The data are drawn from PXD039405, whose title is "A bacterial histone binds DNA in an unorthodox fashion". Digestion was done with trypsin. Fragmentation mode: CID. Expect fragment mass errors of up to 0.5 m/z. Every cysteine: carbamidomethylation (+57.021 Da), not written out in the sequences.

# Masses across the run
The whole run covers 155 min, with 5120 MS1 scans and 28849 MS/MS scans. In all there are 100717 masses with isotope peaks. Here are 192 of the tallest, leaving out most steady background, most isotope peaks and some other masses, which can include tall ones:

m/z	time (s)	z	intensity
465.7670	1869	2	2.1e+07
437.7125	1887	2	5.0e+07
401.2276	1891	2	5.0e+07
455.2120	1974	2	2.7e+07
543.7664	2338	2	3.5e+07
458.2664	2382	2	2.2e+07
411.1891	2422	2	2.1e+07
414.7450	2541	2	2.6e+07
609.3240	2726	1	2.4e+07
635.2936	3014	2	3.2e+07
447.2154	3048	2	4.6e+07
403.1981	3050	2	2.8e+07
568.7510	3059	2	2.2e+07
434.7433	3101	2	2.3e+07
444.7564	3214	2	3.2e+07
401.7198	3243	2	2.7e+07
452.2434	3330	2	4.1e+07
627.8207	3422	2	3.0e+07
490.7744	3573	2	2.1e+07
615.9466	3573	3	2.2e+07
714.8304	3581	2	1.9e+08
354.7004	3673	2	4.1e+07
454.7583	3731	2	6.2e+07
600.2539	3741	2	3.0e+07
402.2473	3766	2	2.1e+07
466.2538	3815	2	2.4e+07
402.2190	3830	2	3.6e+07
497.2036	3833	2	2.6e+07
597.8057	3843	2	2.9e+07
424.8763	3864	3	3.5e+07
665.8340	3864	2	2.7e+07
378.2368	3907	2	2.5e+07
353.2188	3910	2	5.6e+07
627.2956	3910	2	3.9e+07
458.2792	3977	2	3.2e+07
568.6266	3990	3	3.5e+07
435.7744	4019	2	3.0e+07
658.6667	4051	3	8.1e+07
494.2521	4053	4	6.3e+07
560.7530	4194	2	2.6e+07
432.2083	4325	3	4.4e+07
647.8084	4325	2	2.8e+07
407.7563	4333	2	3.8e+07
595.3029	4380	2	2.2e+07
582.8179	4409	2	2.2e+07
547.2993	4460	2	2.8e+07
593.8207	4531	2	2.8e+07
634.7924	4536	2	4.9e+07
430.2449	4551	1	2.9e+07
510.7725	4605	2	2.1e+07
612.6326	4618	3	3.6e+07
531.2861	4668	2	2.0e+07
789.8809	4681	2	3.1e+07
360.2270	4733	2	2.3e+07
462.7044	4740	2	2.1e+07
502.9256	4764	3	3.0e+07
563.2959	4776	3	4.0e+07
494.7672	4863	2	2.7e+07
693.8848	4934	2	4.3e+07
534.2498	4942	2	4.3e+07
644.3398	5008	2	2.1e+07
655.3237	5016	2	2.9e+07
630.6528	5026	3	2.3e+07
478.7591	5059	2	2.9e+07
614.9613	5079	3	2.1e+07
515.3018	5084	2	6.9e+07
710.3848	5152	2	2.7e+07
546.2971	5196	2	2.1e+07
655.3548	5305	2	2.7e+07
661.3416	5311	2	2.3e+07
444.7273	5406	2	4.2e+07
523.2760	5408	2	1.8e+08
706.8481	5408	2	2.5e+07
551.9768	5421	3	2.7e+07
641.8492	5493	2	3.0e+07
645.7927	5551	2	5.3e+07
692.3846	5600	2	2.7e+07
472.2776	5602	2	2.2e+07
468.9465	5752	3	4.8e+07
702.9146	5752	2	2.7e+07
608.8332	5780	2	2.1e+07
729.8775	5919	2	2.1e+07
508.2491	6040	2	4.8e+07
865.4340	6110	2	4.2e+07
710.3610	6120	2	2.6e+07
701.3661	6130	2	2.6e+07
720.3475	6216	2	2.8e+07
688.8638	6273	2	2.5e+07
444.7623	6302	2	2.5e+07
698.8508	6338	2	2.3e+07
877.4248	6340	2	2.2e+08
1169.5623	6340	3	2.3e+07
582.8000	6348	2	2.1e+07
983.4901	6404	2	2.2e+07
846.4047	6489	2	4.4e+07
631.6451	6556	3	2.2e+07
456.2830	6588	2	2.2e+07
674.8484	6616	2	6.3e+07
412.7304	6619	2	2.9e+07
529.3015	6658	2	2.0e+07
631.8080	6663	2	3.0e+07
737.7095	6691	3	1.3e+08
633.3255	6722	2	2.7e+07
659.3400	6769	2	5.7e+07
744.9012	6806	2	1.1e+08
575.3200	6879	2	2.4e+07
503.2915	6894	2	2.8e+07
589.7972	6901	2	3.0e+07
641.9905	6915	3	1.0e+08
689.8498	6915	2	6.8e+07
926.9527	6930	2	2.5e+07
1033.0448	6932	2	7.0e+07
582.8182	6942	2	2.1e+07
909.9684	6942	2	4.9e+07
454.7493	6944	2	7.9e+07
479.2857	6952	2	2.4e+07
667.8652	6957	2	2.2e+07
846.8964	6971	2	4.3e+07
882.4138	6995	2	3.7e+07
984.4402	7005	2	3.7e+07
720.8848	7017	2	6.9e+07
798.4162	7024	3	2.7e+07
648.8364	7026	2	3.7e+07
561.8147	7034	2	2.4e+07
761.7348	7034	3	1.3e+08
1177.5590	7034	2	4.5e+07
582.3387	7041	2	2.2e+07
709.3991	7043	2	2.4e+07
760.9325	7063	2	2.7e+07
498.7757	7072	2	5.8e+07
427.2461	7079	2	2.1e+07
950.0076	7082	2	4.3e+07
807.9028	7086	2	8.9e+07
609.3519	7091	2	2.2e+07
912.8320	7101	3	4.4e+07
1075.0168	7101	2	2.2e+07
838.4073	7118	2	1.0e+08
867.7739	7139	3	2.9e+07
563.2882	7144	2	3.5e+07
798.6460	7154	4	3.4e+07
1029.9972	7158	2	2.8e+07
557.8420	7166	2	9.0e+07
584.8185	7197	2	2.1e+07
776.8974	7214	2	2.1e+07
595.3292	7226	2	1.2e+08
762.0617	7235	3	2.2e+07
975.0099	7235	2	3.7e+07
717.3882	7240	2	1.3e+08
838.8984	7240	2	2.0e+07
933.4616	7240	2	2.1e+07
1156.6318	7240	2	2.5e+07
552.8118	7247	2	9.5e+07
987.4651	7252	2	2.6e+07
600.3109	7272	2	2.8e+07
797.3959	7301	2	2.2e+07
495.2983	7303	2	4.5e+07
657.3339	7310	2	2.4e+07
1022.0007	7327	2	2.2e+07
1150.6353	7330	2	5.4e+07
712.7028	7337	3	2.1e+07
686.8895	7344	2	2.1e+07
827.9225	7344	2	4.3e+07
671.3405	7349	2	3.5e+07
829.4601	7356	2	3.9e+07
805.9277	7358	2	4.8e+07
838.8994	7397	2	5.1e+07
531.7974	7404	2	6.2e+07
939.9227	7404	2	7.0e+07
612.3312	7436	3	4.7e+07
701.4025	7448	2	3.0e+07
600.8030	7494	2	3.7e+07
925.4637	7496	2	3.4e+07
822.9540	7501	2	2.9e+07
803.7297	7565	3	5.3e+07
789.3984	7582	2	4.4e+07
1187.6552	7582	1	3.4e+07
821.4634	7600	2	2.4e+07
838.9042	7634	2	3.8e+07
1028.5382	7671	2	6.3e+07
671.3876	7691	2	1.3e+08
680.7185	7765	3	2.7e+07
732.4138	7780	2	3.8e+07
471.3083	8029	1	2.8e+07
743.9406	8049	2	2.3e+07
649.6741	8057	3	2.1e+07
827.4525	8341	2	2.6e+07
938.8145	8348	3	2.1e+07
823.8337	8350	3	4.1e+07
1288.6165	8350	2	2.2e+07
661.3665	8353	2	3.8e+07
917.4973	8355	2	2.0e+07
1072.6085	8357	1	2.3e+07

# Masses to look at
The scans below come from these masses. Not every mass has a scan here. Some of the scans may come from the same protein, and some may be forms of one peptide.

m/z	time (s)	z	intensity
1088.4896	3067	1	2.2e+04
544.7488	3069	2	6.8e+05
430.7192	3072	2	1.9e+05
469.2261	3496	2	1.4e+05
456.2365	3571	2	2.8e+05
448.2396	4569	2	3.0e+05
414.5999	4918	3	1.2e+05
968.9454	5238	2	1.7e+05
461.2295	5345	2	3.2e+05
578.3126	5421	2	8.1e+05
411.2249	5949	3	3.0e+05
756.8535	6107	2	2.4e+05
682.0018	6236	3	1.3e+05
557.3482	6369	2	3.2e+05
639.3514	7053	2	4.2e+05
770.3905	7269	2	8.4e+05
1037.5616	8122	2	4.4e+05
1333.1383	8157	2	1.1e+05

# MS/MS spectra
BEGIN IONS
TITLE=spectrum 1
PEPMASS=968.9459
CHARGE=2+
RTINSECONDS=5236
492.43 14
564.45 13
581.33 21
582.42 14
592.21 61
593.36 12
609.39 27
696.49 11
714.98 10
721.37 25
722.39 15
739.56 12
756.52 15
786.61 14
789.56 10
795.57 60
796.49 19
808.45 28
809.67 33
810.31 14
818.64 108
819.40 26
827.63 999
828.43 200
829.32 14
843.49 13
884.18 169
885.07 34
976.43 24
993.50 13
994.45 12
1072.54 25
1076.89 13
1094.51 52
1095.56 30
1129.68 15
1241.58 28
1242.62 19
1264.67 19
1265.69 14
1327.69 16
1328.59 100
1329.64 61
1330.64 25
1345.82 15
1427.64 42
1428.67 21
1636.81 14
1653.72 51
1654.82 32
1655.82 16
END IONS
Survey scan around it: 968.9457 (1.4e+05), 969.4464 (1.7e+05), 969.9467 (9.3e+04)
Top hit: GLLPEVSM(+15.99)TQGSESDNEK (confidence 0.99)
Source protein: Adventurous gliding motility protein U (agmU, Q6MMZ1)
Identified fragments:
- a6, 581.33
- y5, 592.21
- y5 isotope, 593.36
- b6, 609.39
- y6, 721.37
- y6 isotope, 722.39
- y7, 808.45
- y15-H2O++, 818.64
- y15++, 827.63
- y16++, 884.18
- y9-NH3, 976.43
- b10, 1072.54
- y10, 1094.51
- y10 isotope, 1095.56
- y11, 1241.58
- y11 isotope, 1242.62
- b13-H2O, 1327.69
- y12, 1328.59
- y12 isotope, 1329.64
- y13, 1427.64
- y13 isotope, 1428.67
- y15, 1653.72
- y15 isotope, 1654.82

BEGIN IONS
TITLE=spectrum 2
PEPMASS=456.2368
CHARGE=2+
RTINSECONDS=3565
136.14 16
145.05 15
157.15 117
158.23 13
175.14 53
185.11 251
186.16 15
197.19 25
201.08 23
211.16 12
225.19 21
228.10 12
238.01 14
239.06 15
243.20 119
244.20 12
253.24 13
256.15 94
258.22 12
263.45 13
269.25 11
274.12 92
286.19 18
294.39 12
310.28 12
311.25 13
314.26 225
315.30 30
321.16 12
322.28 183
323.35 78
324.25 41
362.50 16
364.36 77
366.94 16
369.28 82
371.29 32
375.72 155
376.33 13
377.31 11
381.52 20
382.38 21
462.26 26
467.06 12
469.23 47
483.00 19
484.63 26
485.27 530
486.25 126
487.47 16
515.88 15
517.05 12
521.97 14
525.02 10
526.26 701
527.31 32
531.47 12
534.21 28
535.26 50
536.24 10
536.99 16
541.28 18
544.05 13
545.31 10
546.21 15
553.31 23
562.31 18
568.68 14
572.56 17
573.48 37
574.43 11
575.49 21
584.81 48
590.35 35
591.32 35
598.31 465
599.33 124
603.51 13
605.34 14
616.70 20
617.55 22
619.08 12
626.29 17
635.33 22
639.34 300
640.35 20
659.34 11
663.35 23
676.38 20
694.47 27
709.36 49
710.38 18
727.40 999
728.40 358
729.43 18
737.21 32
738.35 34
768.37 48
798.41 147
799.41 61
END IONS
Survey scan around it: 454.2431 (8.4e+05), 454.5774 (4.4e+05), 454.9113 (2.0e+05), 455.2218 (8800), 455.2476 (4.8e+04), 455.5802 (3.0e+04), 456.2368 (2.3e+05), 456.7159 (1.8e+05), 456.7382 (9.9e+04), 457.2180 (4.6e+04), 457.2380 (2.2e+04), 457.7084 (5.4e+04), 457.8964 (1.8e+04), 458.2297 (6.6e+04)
Top hit: LAELYM(+15.99)R (confidence 0.99)
Source protein: Adventurous gliding motility protein U (agmU, Q6MMZ1)
Identified fragments:
- a2 or y1-H2O, 157.15
- y1, 175.14
- b2, 185.11
- b3, 314.26
- y2, 322.28
- y3, 485.27
- y3 isotope, 486.25
- b5, 590.35
- y4, 598.31
- y4 isotope, 599.33
- y5, 727.40
- y5 isotope, 728.40
- y6, 798.41
- y6 isotope, 799.41

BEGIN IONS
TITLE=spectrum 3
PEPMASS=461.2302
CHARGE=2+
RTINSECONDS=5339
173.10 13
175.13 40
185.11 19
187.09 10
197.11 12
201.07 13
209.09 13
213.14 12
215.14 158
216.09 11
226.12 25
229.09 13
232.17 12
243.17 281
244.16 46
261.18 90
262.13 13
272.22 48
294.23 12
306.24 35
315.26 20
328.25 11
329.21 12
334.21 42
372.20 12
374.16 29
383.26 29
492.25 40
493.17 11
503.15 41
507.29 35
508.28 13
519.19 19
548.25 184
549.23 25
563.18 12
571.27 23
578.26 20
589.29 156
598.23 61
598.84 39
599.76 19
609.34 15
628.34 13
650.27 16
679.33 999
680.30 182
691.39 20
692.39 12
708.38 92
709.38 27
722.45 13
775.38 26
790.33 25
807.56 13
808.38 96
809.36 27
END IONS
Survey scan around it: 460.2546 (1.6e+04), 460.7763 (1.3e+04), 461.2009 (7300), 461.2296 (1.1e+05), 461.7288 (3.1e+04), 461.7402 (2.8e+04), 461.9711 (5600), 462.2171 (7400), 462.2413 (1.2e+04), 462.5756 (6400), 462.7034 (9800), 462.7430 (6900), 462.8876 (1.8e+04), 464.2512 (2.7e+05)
Top hit: IEMEFPR (confidence 0.99)
Source protein: Adventurous gliding motility protein U (agmU, Q6MMZ1)
Identified fragments:
- y1, 175.13
- a2, 215.14
- b2-NH3, 226.12
- b2, 243.17
- y2, 272.22
- b3, 374.16
- b4, 503.15
- y4, 548.25
- y4 isotope, 549.23
- y5, 679.33
- y5 isotope, 680.30
- y6-H2O, 790.33
- y6, 808.38
- y6 isotope, 809.36

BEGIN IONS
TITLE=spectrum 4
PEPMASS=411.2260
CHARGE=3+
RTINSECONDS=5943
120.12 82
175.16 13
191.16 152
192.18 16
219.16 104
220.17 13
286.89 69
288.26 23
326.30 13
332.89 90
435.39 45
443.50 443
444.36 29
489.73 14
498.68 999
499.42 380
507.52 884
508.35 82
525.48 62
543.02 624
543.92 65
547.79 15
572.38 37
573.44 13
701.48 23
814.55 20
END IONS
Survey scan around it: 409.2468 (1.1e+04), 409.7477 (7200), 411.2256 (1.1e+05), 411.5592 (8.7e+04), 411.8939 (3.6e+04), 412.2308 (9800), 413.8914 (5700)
Top hit: FAQALEHFLR (confidence 0.99)
Source protein: Adventurous gliding motility protein U (agmU, Q6MMZ1)
Identified fragments:
- imm F, 120.12
- y1, 175.16
- a2, 191.16
- b2, 219.16
- y4++, 286.89
- y2, 288.26
- y8-H2O+++ or y8-NH3+++, 332.89
- y3, 435.39
- y7++, 443.50
- y8++, 507.52
- y9++, 543.02
- y4, 572.38
- y4 isotope, 573.44
- y5, 701.48
- y6, 814.55

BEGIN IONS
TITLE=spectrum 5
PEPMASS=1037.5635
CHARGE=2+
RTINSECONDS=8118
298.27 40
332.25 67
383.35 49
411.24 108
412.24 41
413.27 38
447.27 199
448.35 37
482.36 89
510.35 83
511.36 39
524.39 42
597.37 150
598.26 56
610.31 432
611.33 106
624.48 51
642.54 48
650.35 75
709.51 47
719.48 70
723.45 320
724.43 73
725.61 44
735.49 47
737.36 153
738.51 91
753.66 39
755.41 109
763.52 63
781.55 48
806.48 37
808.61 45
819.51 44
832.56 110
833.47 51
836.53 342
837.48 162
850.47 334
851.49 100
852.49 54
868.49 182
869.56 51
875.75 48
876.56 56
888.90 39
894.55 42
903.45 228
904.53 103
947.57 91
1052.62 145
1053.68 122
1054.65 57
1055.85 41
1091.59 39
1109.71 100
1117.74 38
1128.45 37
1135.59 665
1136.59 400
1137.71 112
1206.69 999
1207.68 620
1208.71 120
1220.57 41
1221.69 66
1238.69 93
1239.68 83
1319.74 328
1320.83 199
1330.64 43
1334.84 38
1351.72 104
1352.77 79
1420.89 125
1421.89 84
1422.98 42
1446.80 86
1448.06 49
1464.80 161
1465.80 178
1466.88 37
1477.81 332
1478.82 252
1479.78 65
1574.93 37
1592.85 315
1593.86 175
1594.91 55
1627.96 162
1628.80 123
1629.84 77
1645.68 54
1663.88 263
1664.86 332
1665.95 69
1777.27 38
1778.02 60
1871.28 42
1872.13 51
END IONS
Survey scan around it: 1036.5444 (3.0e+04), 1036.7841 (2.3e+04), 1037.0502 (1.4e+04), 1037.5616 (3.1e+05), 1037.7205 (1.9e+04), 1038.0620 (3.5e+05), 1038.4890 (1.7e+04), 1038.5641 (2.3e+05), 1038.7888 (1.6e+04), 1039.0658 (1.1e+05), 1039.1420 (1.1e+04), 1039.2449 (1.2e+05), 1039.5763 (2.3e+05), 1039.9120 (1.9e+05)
Top hit: SPLIADGTLAIGELLYDQGK (confidence 0.99)
Source protein: Adventurous gliding motility protein U (agmU, Q6MMZ1)
Identified fragments:
- b3, 298.27
- y3, 332.25
- a4, 383.35
- b4, 411.24
- b4 isotope, 412.24
- y4, 447.27
- y4 isotope, 448.35
- b5, 482.36
- b6, 597.37
- b6 isotope, 598.26
- y5, 610.31
- y5 isotope, 611.33
- y6, 723.45
- y6 isotope, 724.43
- b8-H2O, 737.36
- b8-H2O isotope, 738.51
- b8, 755.41
- y7-NH3, 819.51
- y16++, 832.56
- y7, 836.53
- y7 isotope, 837.48
- b9-H2O, 850.47
- b9-H2O isotope, 851.49
- b9, 868.49
- b9 isotope, 869.56
- y17++, 888.90
- y8-H2O, 947.57
- b11, 1052.62
- b11 isotope, 1053.68
- b12-H2O, 1091.59
- b12, 1109.71
- y10-H2O, 1117.74
- y10, 1135.59
- y10 isotope, 1136.59
- y11, 1206.69
- y11 isotope, 1207.68
- b13-NH3, 1221.69
- b13, 1238.69
- b13 isotope, 1239.68
- y12, 1319.74
- y12 isotope, 1320.83
- b14, 1351.72
- b14 isotope, 1352.77
- y13, 1420.89
- y13 isotope, 1421.89
- b15-H2O, 1446.80
- b15, 1464.80
- b15 isotope, 1465.80
- y14, 1477.81
- y14 isotope, 1478.82
- y15-H2O, 1574.93
- y15, 1592.85
- y15 isotope, 1593.86
- b16, 1627.96
- b16 isotope, 1628.80
- y16, 1663.88
- y16 isotope, 1664.86

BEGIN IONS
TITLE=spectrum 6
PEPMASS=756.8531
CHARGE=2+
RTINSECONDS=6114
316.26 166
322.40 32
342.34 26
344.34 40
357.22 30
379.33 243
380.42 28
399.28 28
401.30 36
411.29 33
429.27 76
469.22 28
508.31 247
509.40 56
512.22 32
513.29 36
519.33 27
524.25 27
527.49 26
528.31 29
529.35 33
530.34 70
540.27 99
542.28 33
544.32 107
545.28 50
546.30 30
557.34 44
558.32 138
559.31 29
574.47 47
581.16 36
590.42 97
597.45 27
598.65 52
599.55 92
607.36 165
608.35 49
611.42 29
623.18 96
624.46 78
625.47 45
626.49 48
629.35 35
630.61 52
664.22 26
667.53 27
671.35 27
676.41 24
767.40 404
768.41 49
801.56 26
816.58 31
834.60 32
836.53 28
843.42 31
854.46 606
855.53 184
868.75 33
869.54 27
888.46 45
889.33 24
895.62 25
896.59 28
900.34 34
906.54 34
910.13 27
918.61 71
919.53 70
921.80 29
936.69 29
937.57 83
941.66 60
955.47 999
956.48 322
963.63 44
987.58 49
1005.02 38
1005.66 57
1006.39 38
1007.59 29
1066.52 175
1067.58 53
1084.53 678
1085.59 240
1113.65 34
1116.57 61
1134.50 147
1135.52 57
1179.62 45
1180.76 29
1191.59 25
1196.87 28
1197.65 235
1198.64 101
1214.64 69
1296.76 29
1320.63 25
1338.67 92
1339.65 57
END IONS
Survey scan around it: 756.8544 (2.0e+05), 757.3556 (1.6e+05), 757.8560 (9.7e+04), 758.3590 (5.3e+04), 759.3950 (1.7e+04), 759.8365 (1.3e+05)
Top hit: TDVLETSCVEGFR (confidence 0.99)
Source protein: Adventurous gliding motility protein U (agmU, Q6MMZ1)
Identified fragments:
- b3, 316.26
- y3, 379.33
- y3 isotope, 380.42
- a4, 401.30
- b4-H2O, 411.29
- b4, 429.27
- y4, 508.31
- y4 isotope, 509.40
- a5, 530.34
- b5-H2O, 540.27
- b5, 558.32
- b5 isotope, 559.31
- y5-NH3 or y10-H2O++, 590.42
- y10++, 599.55
- y5, 607.36
- y5 isotope, 608.35
- y6, 767.40
- y6 isotope, 768.41
- y7, 854.46
- y7 isotope, 855.53
- b8-H2O, 888.46
- b8-H2O isotope, 889.33
- b8, 906.54
- y8-H2O, 937.57
- y8, 955.47
- y8 isotope, 956.48
- b9-H2O, 987.58
- b9, 1005.66
- y9-H2O, 1066.52
- y9, 1084.53
- y9 isotope, 1085.59
- b10-H2O, 1116.57
- b10, 1134.50
- b10 isotope, 1135.52
- y10-H2O, 1179.62
- y10-H2O isotope, 1180.76
- b11, 1191.59
- y10, 1197.65
- y10 isotope, 1198.64
- y11, 1296.76
- b12-H2O, 1320.63
- b12, 1338.67
- b12 isotope, 1339.65

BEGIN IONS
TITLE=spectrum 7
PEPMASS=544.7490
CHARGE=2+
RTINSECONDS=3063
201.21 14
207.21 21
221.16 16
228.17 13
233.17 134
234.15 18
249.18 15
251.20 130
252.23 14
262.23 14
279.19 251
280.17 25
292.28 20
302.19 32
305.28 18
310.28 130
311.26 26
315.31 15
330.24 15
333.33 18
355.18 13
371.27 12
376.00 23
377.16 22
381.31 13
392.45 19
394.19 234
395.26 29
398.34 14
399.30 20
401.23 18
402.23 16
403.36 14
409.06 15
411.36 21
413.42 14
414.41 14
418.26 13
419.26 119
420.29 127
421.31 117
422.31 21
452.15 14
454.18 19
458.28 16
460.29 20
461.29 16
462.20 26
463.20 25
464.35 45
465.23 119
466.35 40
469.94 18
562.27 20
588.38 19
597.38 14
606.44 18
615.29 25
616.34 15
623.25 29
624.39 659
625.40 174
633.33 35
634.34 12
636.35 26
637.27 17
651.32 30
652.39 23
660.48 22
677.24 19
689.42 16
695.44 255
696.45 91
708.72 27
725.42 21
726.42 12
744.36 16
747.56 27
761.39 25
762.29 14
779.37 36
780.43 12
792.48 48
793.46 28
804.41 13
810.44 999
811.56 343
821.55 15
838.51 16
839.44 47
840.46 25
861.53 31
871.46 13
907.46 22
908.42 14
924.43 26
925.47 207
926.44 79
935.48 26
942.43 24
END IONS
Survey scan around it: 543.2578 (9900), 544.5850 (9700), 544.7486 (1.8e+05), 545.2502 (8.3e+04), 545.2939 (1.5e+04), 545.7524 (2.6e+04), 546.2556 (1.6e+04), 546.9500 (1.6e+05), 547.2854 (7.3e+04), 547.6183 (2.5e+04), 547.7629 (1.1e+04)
Top hit: YDDASVQYK (confidence 0.99)
Source protein: Adventurous gliding motility protein U (agmU, Q6MMZ1)
Identified fragments:
- a2, 251.20
- b2, 279.19
- y2-H2O, 292.28
- y2, 310.28
- b3, 394.19
- b3 isotope, 395.26
- y3-H2O, 420.29
- b4, 465.23
- b4 isotope, 466.35
- y5, 624.39
- y5 isotope, 625.40
- b6-H2O, 633.33
- b6-H2O isotope, 634.34
- b6, 651.32
- y6, 695.44
- y6 isotope, 696.45
- b7-H2O, 761.39
- b7-H2O isotope, 762.29
- b7, 779.37
- b7 isotope, 780.43
- y7-H2O, 792.48
- y7, 810.44
- y7 isotope, 811.56
- y8-H2O, 907.46
- b8-H2O, 924.43
- y8, 925.47
- y8 isotope, 926.44
- b8, 942.43

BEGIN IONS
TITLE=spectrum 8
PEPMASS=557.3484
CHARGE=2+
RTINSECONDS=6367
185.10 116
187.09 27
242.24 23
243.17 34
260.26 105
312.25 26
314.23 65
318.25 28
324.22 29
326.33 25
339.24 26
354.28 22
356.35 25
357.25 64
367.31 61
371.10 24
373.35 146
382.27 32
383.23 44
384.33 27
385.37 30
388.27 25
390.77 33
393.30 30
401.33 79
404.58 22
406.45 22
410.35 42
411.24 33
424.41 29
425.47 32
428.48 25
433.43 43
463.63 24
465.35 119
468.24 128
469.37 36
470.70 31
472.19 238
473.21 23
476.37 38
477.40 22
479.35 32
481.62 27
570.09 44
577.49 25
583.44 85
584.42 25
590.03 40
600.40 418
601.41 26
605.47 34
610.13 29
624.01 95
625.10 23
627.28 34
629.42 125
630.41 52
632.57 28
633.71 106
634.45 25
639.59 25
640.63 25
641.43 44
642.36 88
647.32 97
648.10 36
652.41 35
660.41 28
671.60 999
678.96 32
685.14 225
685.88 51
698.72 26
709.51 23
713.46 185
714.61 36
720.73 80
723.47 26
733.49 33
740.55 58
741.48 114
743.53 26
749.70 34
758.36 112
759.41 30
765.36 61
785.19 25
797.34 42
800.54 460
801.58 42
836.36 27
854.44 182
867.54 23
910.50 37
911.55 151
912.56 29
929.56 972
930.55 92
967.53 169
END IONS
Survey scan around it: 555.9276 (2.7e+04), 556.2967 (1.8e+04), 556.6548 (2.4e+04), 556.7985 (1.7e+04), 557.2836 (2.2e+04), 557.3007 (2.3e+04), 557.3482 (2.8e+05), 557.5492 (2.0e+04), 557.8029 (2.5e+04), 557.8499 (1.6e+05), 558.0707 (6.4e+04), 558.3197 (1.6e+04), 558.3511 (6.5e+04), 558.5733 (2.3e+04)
Top hit: AIESLQVIIK (confidence 0.99)
Source protein: Adventurous gliding motility protein U (agmU, Q6MMZ1)
Identified fragments:
- b2, 185.10
- y2-NH3, 243.17
- y2, 260.26
- b3, 314.23
- y3, 373.35
- b4-H2O, 383.23
- y8++, 465.35
- y4, 472.19
- y4 isotope, 473.21
- y5-NH3, 583.44
- y5-NH3 isotope, 584.42
- y5, 600.40
- y5 isotope, 601.41
- b6, 642.36
- y6, 713.46
- y6 isotope, 714.61
- b7-H2O, 723.47
- b7, 741.48
- y7, 800.54
- y7 isotope, 801.58
- b8, 854.44
- y8-H2O, 911.55
- y8, 929.56
- y8 isotope, 930.55
- b9, 967.53

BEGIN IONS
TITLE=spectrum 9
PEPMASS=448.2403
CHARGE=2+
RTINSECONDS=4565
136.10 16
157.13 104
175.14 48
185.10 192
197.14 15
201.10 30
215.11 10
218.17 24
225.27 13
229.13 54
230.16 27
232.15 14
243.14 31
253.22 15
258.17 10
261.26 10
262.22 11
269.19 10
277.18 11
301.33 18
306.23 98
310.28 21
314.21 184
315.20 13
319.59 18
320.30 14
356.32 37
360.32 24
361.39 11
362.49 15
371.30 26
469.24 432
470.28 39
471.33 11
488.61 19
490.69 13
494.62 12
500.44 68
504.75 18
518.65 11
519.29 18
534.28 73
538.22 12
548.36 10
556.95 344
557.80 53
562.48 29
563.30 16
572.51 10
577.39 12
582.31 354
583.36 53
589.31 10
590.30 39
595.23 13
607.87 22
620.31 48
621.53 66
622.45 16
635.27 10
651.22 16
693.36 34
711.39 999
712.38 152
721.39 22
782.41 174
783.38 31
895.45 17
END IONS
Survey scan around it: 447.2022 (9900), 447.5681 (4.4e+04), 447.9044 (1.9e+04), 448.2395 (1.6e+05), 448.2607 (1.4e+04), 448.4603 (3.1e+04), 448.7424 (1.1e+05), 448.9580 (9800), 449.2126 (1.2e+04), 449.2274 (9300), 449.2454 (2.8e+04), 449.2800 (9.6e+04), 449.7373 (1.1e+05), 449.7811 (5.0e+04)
Relative to scan 2, the neutral mass is about 15.99 Da lighter. The peaks in common include scan 2's b2, b3, b5 and y1. Shifted by that mass: that scan's y2 to 306.23, y3 to 469.24, y4 to 582.31, y5 to 711.39, y6 to 782.41.
Top hit: LAELYMR (confidence 0.99)
Source protein: Adventurous gliding motility protein U (agmU, Q6MMZ1)
Identified fragments:
- a2 or y1-H2O, 157.13
- y1, 175.14
- b2, 185.10
- y2, 306.23
- b3, 314.21
- y5++, 356.32
- y3, 469.24
- y3 isotope, 470.28
- y4, 582.31
- y4 isotope, 583.36
- b5, 590.30
- y5, 711.39
- y5 isotope, 712.38
- b6, 721.39
- y6, 782.41
- y6 isotope, 783.38

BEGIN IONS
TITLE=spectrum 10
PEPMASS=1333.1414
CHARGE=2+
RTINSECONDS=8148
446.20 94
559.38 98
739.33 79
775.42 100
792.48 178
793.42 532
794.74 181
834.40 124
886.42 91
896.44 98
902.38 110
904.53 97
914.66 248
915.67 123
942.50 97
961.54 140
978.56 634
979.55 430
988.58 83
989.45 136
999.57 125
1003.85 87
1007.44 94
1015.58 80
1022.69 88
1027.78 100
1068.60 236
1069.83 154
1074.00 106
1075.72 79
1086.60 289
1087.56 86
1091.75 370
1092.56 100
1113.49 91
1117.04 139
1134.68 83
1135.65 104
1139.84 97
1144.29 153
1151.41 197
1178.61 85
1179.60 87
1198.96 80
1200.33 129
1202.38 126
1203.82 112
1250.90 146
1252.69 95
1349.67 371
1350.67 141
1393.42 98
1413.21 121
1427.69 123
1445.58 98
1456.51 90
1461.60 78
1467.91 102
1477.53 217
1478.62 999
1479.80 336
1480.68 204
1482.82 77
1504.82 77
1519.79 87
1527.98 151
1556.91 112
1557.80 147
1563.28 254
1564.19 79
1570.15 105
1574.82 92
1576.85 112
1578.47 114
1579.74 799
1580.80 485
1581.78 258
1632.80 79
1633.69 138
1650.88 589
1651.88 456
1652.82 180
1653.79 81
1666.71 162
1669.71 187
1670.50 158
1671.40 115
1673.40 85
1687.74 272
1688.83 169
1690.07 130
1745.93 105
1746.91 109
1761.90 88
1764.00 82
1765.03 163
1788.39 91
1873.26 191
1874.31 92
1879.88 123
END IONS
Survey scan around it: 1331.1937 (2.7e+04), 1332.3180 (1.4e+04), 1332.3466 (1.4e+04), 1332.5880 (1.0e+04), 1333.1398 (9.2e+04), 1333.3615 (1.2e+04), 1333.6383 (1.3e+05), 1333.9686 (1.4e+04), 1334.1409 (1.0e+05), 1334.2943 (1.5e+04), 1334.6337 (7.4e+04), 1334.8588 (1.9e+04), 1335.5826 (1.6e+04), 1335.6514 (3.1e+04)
Top hit: LYSFFEDLATEEELGQSM(+15.99)IDLAK (confidence 0.99)
Source protein: Adventurous gliding motility protein U (agmU, Q6MMZ1)
Identified fragments:
- y4, 446.20
- y5, 559.38
- y7-H2O, 775.42
- y7, 793.42
- b7, 902.38
- y8-NH3, 904.53
- y9-NH3, 961.54
- y9, 978.56
- y9 isotope, 979.55
- b8, 1015.58
- b9-H2O, 1068.60
- b9, 1086.60
- b9 isotope, 1087.56
- y10, 1091.75
- y10 isotope, 1092.56
- y12, 1349.67
- y12 isotope, 1350.67
- b12-H2O, 1427.69
- b12, 1445.58
- y13-NH3, 1461.60
- y13, 1478.62
- y13 isotope, 1479.80
- b13, 1574.82
- y14, 1579.74
- y14 isotope, 1580.80
- y15-H2O, 1632.80
- y15, 1650.88
- y15 isotope, 1651.88
- b14-H2O, 1669.71
- b14, 1687.74
- b14 isotope, 1688.83
- y16-H2O, 1745.93
- y16-H2O isotope, 1746.91
- y16, 1764.00

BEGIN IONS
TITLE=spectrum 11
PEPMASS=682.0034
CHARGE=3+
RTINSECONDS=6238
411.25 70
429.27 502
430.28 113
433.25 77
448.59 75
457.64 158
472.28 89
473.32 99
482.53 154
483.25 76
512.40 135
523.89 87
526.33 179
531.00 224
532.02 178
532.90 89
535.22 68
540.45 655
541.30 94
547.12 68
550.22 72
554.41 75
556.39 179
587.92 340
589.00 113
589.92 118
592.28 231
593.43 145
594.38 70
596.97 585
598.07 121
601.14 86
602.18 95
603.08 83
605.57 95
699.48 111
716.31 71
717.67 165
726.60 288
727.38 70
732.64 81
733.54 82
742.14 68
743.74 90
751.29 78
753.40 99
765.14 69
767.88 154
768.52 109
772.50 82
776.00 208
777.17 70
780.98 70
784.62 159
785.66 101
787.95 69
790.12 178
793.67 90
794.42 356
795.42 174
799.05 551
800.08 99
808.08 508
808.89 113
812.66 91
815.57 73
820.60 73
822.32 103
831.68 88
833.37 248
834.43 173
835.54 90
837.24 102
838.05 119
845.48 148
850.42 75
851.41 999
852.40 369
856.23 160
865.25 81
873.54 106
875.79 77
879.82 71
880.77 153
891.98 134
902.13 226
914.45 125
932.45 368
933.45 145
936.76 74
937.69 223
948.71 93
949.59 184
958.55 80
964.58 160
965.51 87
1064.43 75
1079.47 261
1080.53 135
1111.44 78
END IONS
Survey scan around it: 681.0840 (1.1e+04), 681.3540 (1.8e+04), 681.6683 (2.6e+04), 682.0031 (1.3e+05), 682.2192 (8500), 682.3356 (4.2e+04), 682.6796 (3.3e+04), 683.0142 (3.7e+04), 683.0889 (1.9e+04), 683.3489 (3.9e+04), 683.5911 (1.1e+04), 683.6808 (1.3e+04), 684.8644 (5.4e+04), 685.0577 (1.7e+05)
Top hit: EAM(+15.99)RDLTVFIGDSYPANK picked at isotope +1 (confidence 0.99)
Source protein: Adventurous gliding motility protein U (agmU, Q6MMZ1)
Identified fragments:
- y4-H2O, 411.25
- y4, 429.27
- y4 isotope, 430.28
- b9++, 540.45
- y10++, 556.39
- b10-H2O++, 587.92
- y5, 592.28
- b10++, 596.97
- b13++, 726.60
- y7, 794.42
- y7 isotope, 795.42
- b14-H2O++, 799.05
- b14++, 808.08
- b7, 833.37
- y8, 851.41
- y8 isotope, 852.40
- b16++, 891.98
- b8-H2O, 914.45
- b8, 932.45
- b8 isotope, 933.45
- b9, 1079.47
- b9 isotope, 1080.53
- y10, 1111.44

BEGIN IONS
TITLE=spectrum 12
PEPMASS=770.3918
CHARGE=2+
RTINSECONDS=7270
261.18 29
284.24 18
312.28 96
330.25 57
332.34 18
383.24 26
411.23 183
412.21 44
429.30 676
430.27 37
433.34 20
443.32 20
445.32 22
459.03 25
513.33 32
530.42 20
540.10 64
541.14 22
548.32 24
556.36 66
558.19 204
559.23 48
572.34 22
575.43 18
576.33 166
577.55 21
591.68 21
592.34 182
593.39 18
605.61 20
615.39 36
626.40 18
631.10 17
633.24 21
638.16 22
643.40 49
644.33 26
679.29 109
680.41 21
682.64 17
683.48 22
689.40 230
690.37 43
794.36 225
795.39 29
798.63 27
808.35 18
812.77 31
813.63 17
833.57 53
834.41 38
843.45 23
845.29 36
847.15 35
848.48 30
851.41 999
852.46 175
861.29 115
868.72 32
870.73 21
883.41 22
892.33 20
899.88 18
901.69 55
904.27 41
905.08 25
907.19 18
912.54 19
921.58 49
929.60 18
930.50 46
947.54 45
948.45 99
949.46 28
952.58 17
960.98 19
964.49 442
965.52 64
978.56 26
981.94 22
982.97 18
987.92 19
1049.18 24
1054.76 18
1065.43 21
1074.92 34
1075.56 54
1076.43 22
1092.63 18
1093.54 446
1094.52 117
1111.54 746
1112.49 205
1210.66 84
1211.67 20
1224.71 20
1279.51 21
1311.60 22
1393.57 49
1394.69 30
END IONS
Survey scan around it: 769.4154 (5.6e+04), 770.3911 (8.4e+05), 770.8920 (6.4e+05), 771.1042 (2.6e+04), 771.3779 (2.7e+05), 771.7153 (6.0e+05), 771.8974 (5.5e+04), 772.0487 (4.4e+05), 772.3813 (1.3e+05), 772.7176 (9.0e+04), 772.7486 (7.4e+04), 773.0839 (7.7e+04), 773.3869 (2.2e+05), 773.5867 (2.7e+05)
Top hit: DLTVFIGDSYPANK (confidence 0.99)
Source protein: Adventurous gliding motility protein U (agmU, Q6MMZ1)
Identified fragments:
- y2, 261.18
- b3-H2O, 312.28
- b3, 330.25
- b4-H2O or y4-H2O, 411.23
- y4, 429.30
- y4 isotope, 430.27
- a5, 548.32
- b5-H2O, 558.19
- b5-H2O isotope, 559.23
- b5, 576.33
- y5, 592.34
- y5 isotope, 593.39
- y6, 679.29
- y6 isotope, 680.41
- b6, 689.40
- b6 isotope, 690.37
- y7, 794.36
- y7 isotope, 795.39
- b8-H2O, 843.45
- y8, 851.41
- y8 isotope, 852.46
- b8, 861.29
- b9-H2O, 930.50
- y9-NH3, 947.54
- b9, 948.45
- b9 isotope, 949.46
- y9, 964.49
- y9 isotope, 965.52
- b10-H2O, 1093.54
- y10, 1111.54
- y10 isotope, 1112.49
- y11, 1210.66
- y11 isotope, 1211.67
- y12, 1311.60

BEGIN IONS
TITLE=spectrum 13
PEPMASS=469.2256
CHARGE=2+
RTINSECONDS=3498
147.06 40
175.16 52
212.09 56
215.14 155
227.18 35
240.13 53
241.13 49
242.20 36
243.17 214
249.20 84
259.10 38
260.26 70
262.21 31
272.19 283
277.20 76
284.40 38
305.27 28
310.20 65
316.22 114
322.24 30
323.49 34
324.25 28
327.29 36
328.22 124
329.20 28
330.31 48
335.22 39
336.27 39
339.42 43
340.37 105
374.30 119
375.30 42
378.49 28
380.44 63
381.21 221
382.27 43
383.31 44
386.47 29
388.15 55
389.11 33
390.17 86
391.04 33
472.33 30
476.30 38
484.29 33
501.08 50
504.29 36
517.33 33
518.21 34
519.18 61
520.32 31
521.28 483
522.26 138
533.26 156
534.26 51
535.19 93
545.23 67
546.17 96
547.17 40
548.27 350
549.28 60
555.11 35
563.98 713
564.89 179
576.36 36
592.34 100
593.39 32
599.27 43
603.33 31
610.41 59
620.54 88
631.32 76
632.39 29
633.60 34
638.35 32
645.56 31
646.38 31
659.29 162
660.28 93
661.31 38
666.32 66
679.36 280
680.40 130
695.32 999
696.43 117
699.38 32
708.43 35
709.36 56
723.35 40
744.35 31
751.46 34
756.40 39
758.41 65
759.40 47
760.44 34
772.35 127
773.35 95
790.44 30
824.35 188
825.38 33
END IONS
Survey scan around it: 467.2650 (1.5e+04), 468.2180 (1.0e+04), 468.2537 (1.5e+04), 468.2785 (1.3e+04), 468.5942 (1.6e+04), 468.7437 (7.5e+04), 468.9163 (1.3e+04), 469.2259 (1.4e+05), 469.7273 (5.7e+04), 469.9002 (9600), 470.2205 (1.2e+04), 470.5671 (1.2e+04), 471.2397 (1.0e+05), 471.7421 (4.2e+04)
Compared with scan 3, this peptide measures about 15.99 Da heavier. Recurring here: that scan's b2, y1, y2 and y4. Shifted by that mass: that scan's b3 to 390.17, b4 to 519.18, y5 to 695.32, y6 to 824.35.
Top hit: IEM(+15.99)EFPR (confidence 0.99)
Source protein: Adventurous gliding motility protein U (agmU, Q6MMZ1)
Identified fragments:
- y1, 175.16
- a2, 215.14
- b2, 243.17
- y2, 272.19
- b3, 390.17
- b4, 519.18
- y4, 548.27
- y4 isotope, 549.28
- b5, 666.32
- y5, 695.32
- y5 isotope, 696.43
- y6, 824.35
- y6 isotope, 825.38

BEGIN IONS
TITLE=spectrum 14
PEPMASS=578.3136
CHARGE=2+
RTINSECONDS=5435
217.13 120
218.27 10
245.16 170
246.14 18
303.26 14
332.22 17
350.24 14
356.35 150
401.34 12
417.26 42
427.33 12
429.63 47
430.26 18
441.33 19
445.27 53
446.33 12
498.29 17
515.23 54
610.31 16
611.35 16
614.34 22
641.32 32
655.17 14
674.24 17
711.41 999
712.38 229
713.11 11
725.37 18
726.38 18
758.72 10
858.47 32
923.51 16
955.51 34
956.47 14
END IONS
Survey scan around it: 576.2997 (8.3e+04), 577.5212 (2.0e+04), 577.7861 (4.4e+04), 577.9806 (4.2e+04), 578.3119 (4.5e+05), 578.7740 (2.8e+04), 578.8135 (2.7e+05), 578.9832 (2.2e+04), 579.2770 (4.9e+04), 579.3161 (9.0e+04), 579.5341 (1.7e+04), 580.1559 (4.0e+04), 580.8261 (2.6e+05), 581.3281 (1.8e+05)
Top hit: LSPFPVPNER (confidence 0.99)
Source protein: Adventurous gliding motility protein U (agmU, Q6MMZ1)
Identified fragments:
- y6++, 356.35
- a4, 417.26
- y7++, 429.63
- b4, 445.27
- b4 isotope, 446.33
- y4, 515.23
- y5, 614.34
- b6, 641.32
- y6, 711.41
- y6 isotope, 712.38
- y7, 858.47
- y8, 955.51
- y8 isotope, 956.47

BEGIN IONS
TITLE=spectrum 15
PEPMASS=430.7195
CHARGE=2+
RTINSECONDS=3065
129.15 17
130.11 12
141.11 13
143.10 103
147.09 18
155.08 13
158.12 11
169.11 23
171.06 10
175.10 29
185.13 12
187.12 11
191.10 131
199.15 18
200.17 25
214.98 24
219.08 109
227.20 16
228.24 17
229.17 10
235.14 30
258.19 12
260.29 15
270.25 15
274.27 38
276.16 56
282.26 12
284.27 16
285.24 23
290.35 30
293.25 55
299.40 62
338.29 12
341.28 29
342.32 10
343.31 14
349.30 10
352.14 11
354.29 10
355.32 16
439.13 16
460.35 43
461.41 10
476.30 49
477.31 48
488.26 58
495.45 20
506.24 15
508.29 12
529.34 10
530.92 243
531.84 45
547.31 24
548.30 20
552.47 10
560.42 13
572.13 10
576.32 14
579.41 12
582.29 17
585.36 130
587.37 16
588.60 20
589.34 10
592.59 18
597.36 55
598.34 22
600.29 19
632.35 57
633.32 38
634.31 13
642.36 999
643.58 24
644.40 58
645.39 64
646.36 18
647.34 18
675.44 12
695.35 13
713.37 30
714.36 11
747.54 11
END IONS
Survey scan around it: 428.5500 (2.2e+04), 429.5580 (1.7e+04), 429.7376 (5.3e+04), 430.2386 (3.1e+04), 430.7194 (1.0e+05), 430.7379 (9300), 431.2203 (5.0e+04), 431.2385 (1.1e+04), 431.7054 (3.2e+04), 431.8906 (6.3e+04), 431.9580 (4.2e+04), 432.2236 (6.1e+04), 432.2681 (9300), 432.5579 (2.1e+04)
Top hit: SMGPDVVR (confidence 0.95)
Source protein: Adventurous gliding motility protein U (agmU, Q6MMZ1)
Identified fragments:
- y1, 175.10
- a2, 191.10
- b2, 219.08
- y2, 274.27
- b3, 276.16
- y5++, 293.25
- y5, 585.36
- y6, 642.36

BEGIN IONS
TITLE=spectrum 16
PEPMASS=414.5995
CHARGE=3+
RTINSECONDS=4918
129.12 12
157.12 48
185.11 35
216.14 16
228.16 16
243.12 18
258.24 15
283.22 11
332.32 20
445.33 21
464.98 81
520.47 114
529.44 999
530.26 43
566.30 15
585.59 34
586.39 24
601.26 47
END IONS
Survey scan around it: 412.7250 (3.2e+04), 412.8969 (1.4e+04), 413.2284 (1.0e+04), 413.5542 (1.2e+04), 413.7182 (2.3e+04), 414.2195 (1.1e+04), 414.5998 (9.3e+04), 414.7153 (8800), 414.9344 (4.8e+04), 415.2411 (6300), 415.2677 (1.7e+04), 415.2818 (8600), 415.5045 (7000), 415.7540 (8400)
Top hit: AIESLQVIIKK (confidence 0.90)
Source protein: Adventurous gliding motility protein U (agmU, Q6MMZ1)
Identified fragments:
- a2, 157.12
- b2, 185.11
- y8++, 464.98
- y9-H2O++, 520.47
- y9++, 529.44

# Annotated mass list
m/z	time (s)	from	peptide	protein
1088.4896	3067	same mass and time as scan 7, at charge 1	YDDASVQYK	agmU
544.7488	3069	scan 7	YDDASVQYK	agmU
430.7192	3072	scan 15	SMGPDVVR	agmU
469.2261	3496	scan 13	IEM(+15.99)EFPR	agmU
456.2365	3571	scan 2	LAELYM(+15.99)R	agmU
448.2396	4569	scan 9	LAELYMR	agmU
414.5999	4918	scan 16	AIESLQVIIKK	agmU
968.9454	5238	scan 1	GLLPEVSM(+15.99)TQGSESDNEK	agmU
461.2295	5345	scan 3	IEMEFPR	agmU
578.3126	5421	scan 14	LSPFPVPNER	agmU
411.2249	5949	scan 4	FAQALEHFLR	agmU
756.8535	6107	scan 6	TDVLETSCVEGFR	agmU
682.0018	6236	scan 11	EAM(+15.99)RDLTVFIGDSYPANK picked at isotope +1	agmU
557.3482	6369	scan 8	AIESLQVIIK	agmU
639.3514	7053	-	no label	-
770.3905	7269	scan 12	DLTVFIGDSYPANK	agmU
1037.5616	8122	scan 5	SPLIADGTLAIGELLYDQGK	agmU
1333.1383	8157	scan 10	LYSFFEDLATEEELGQSM(+15.99)IDLAK	agmU

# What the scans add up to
- Scans 1, 2, 3, 4, 5, 6, 7, 8, 9, 10, 11, 12, 13, 14, 15 and 16: 14 peptides of Adventurous gliding motility protein U (agmU, Q6MMZ1). These scans cover residues 27-44, 60-70, 84-90, 109-118, 133-139, 177-206, 265-305, 328-335, 376-388 and 449-457 of its 1237 residues.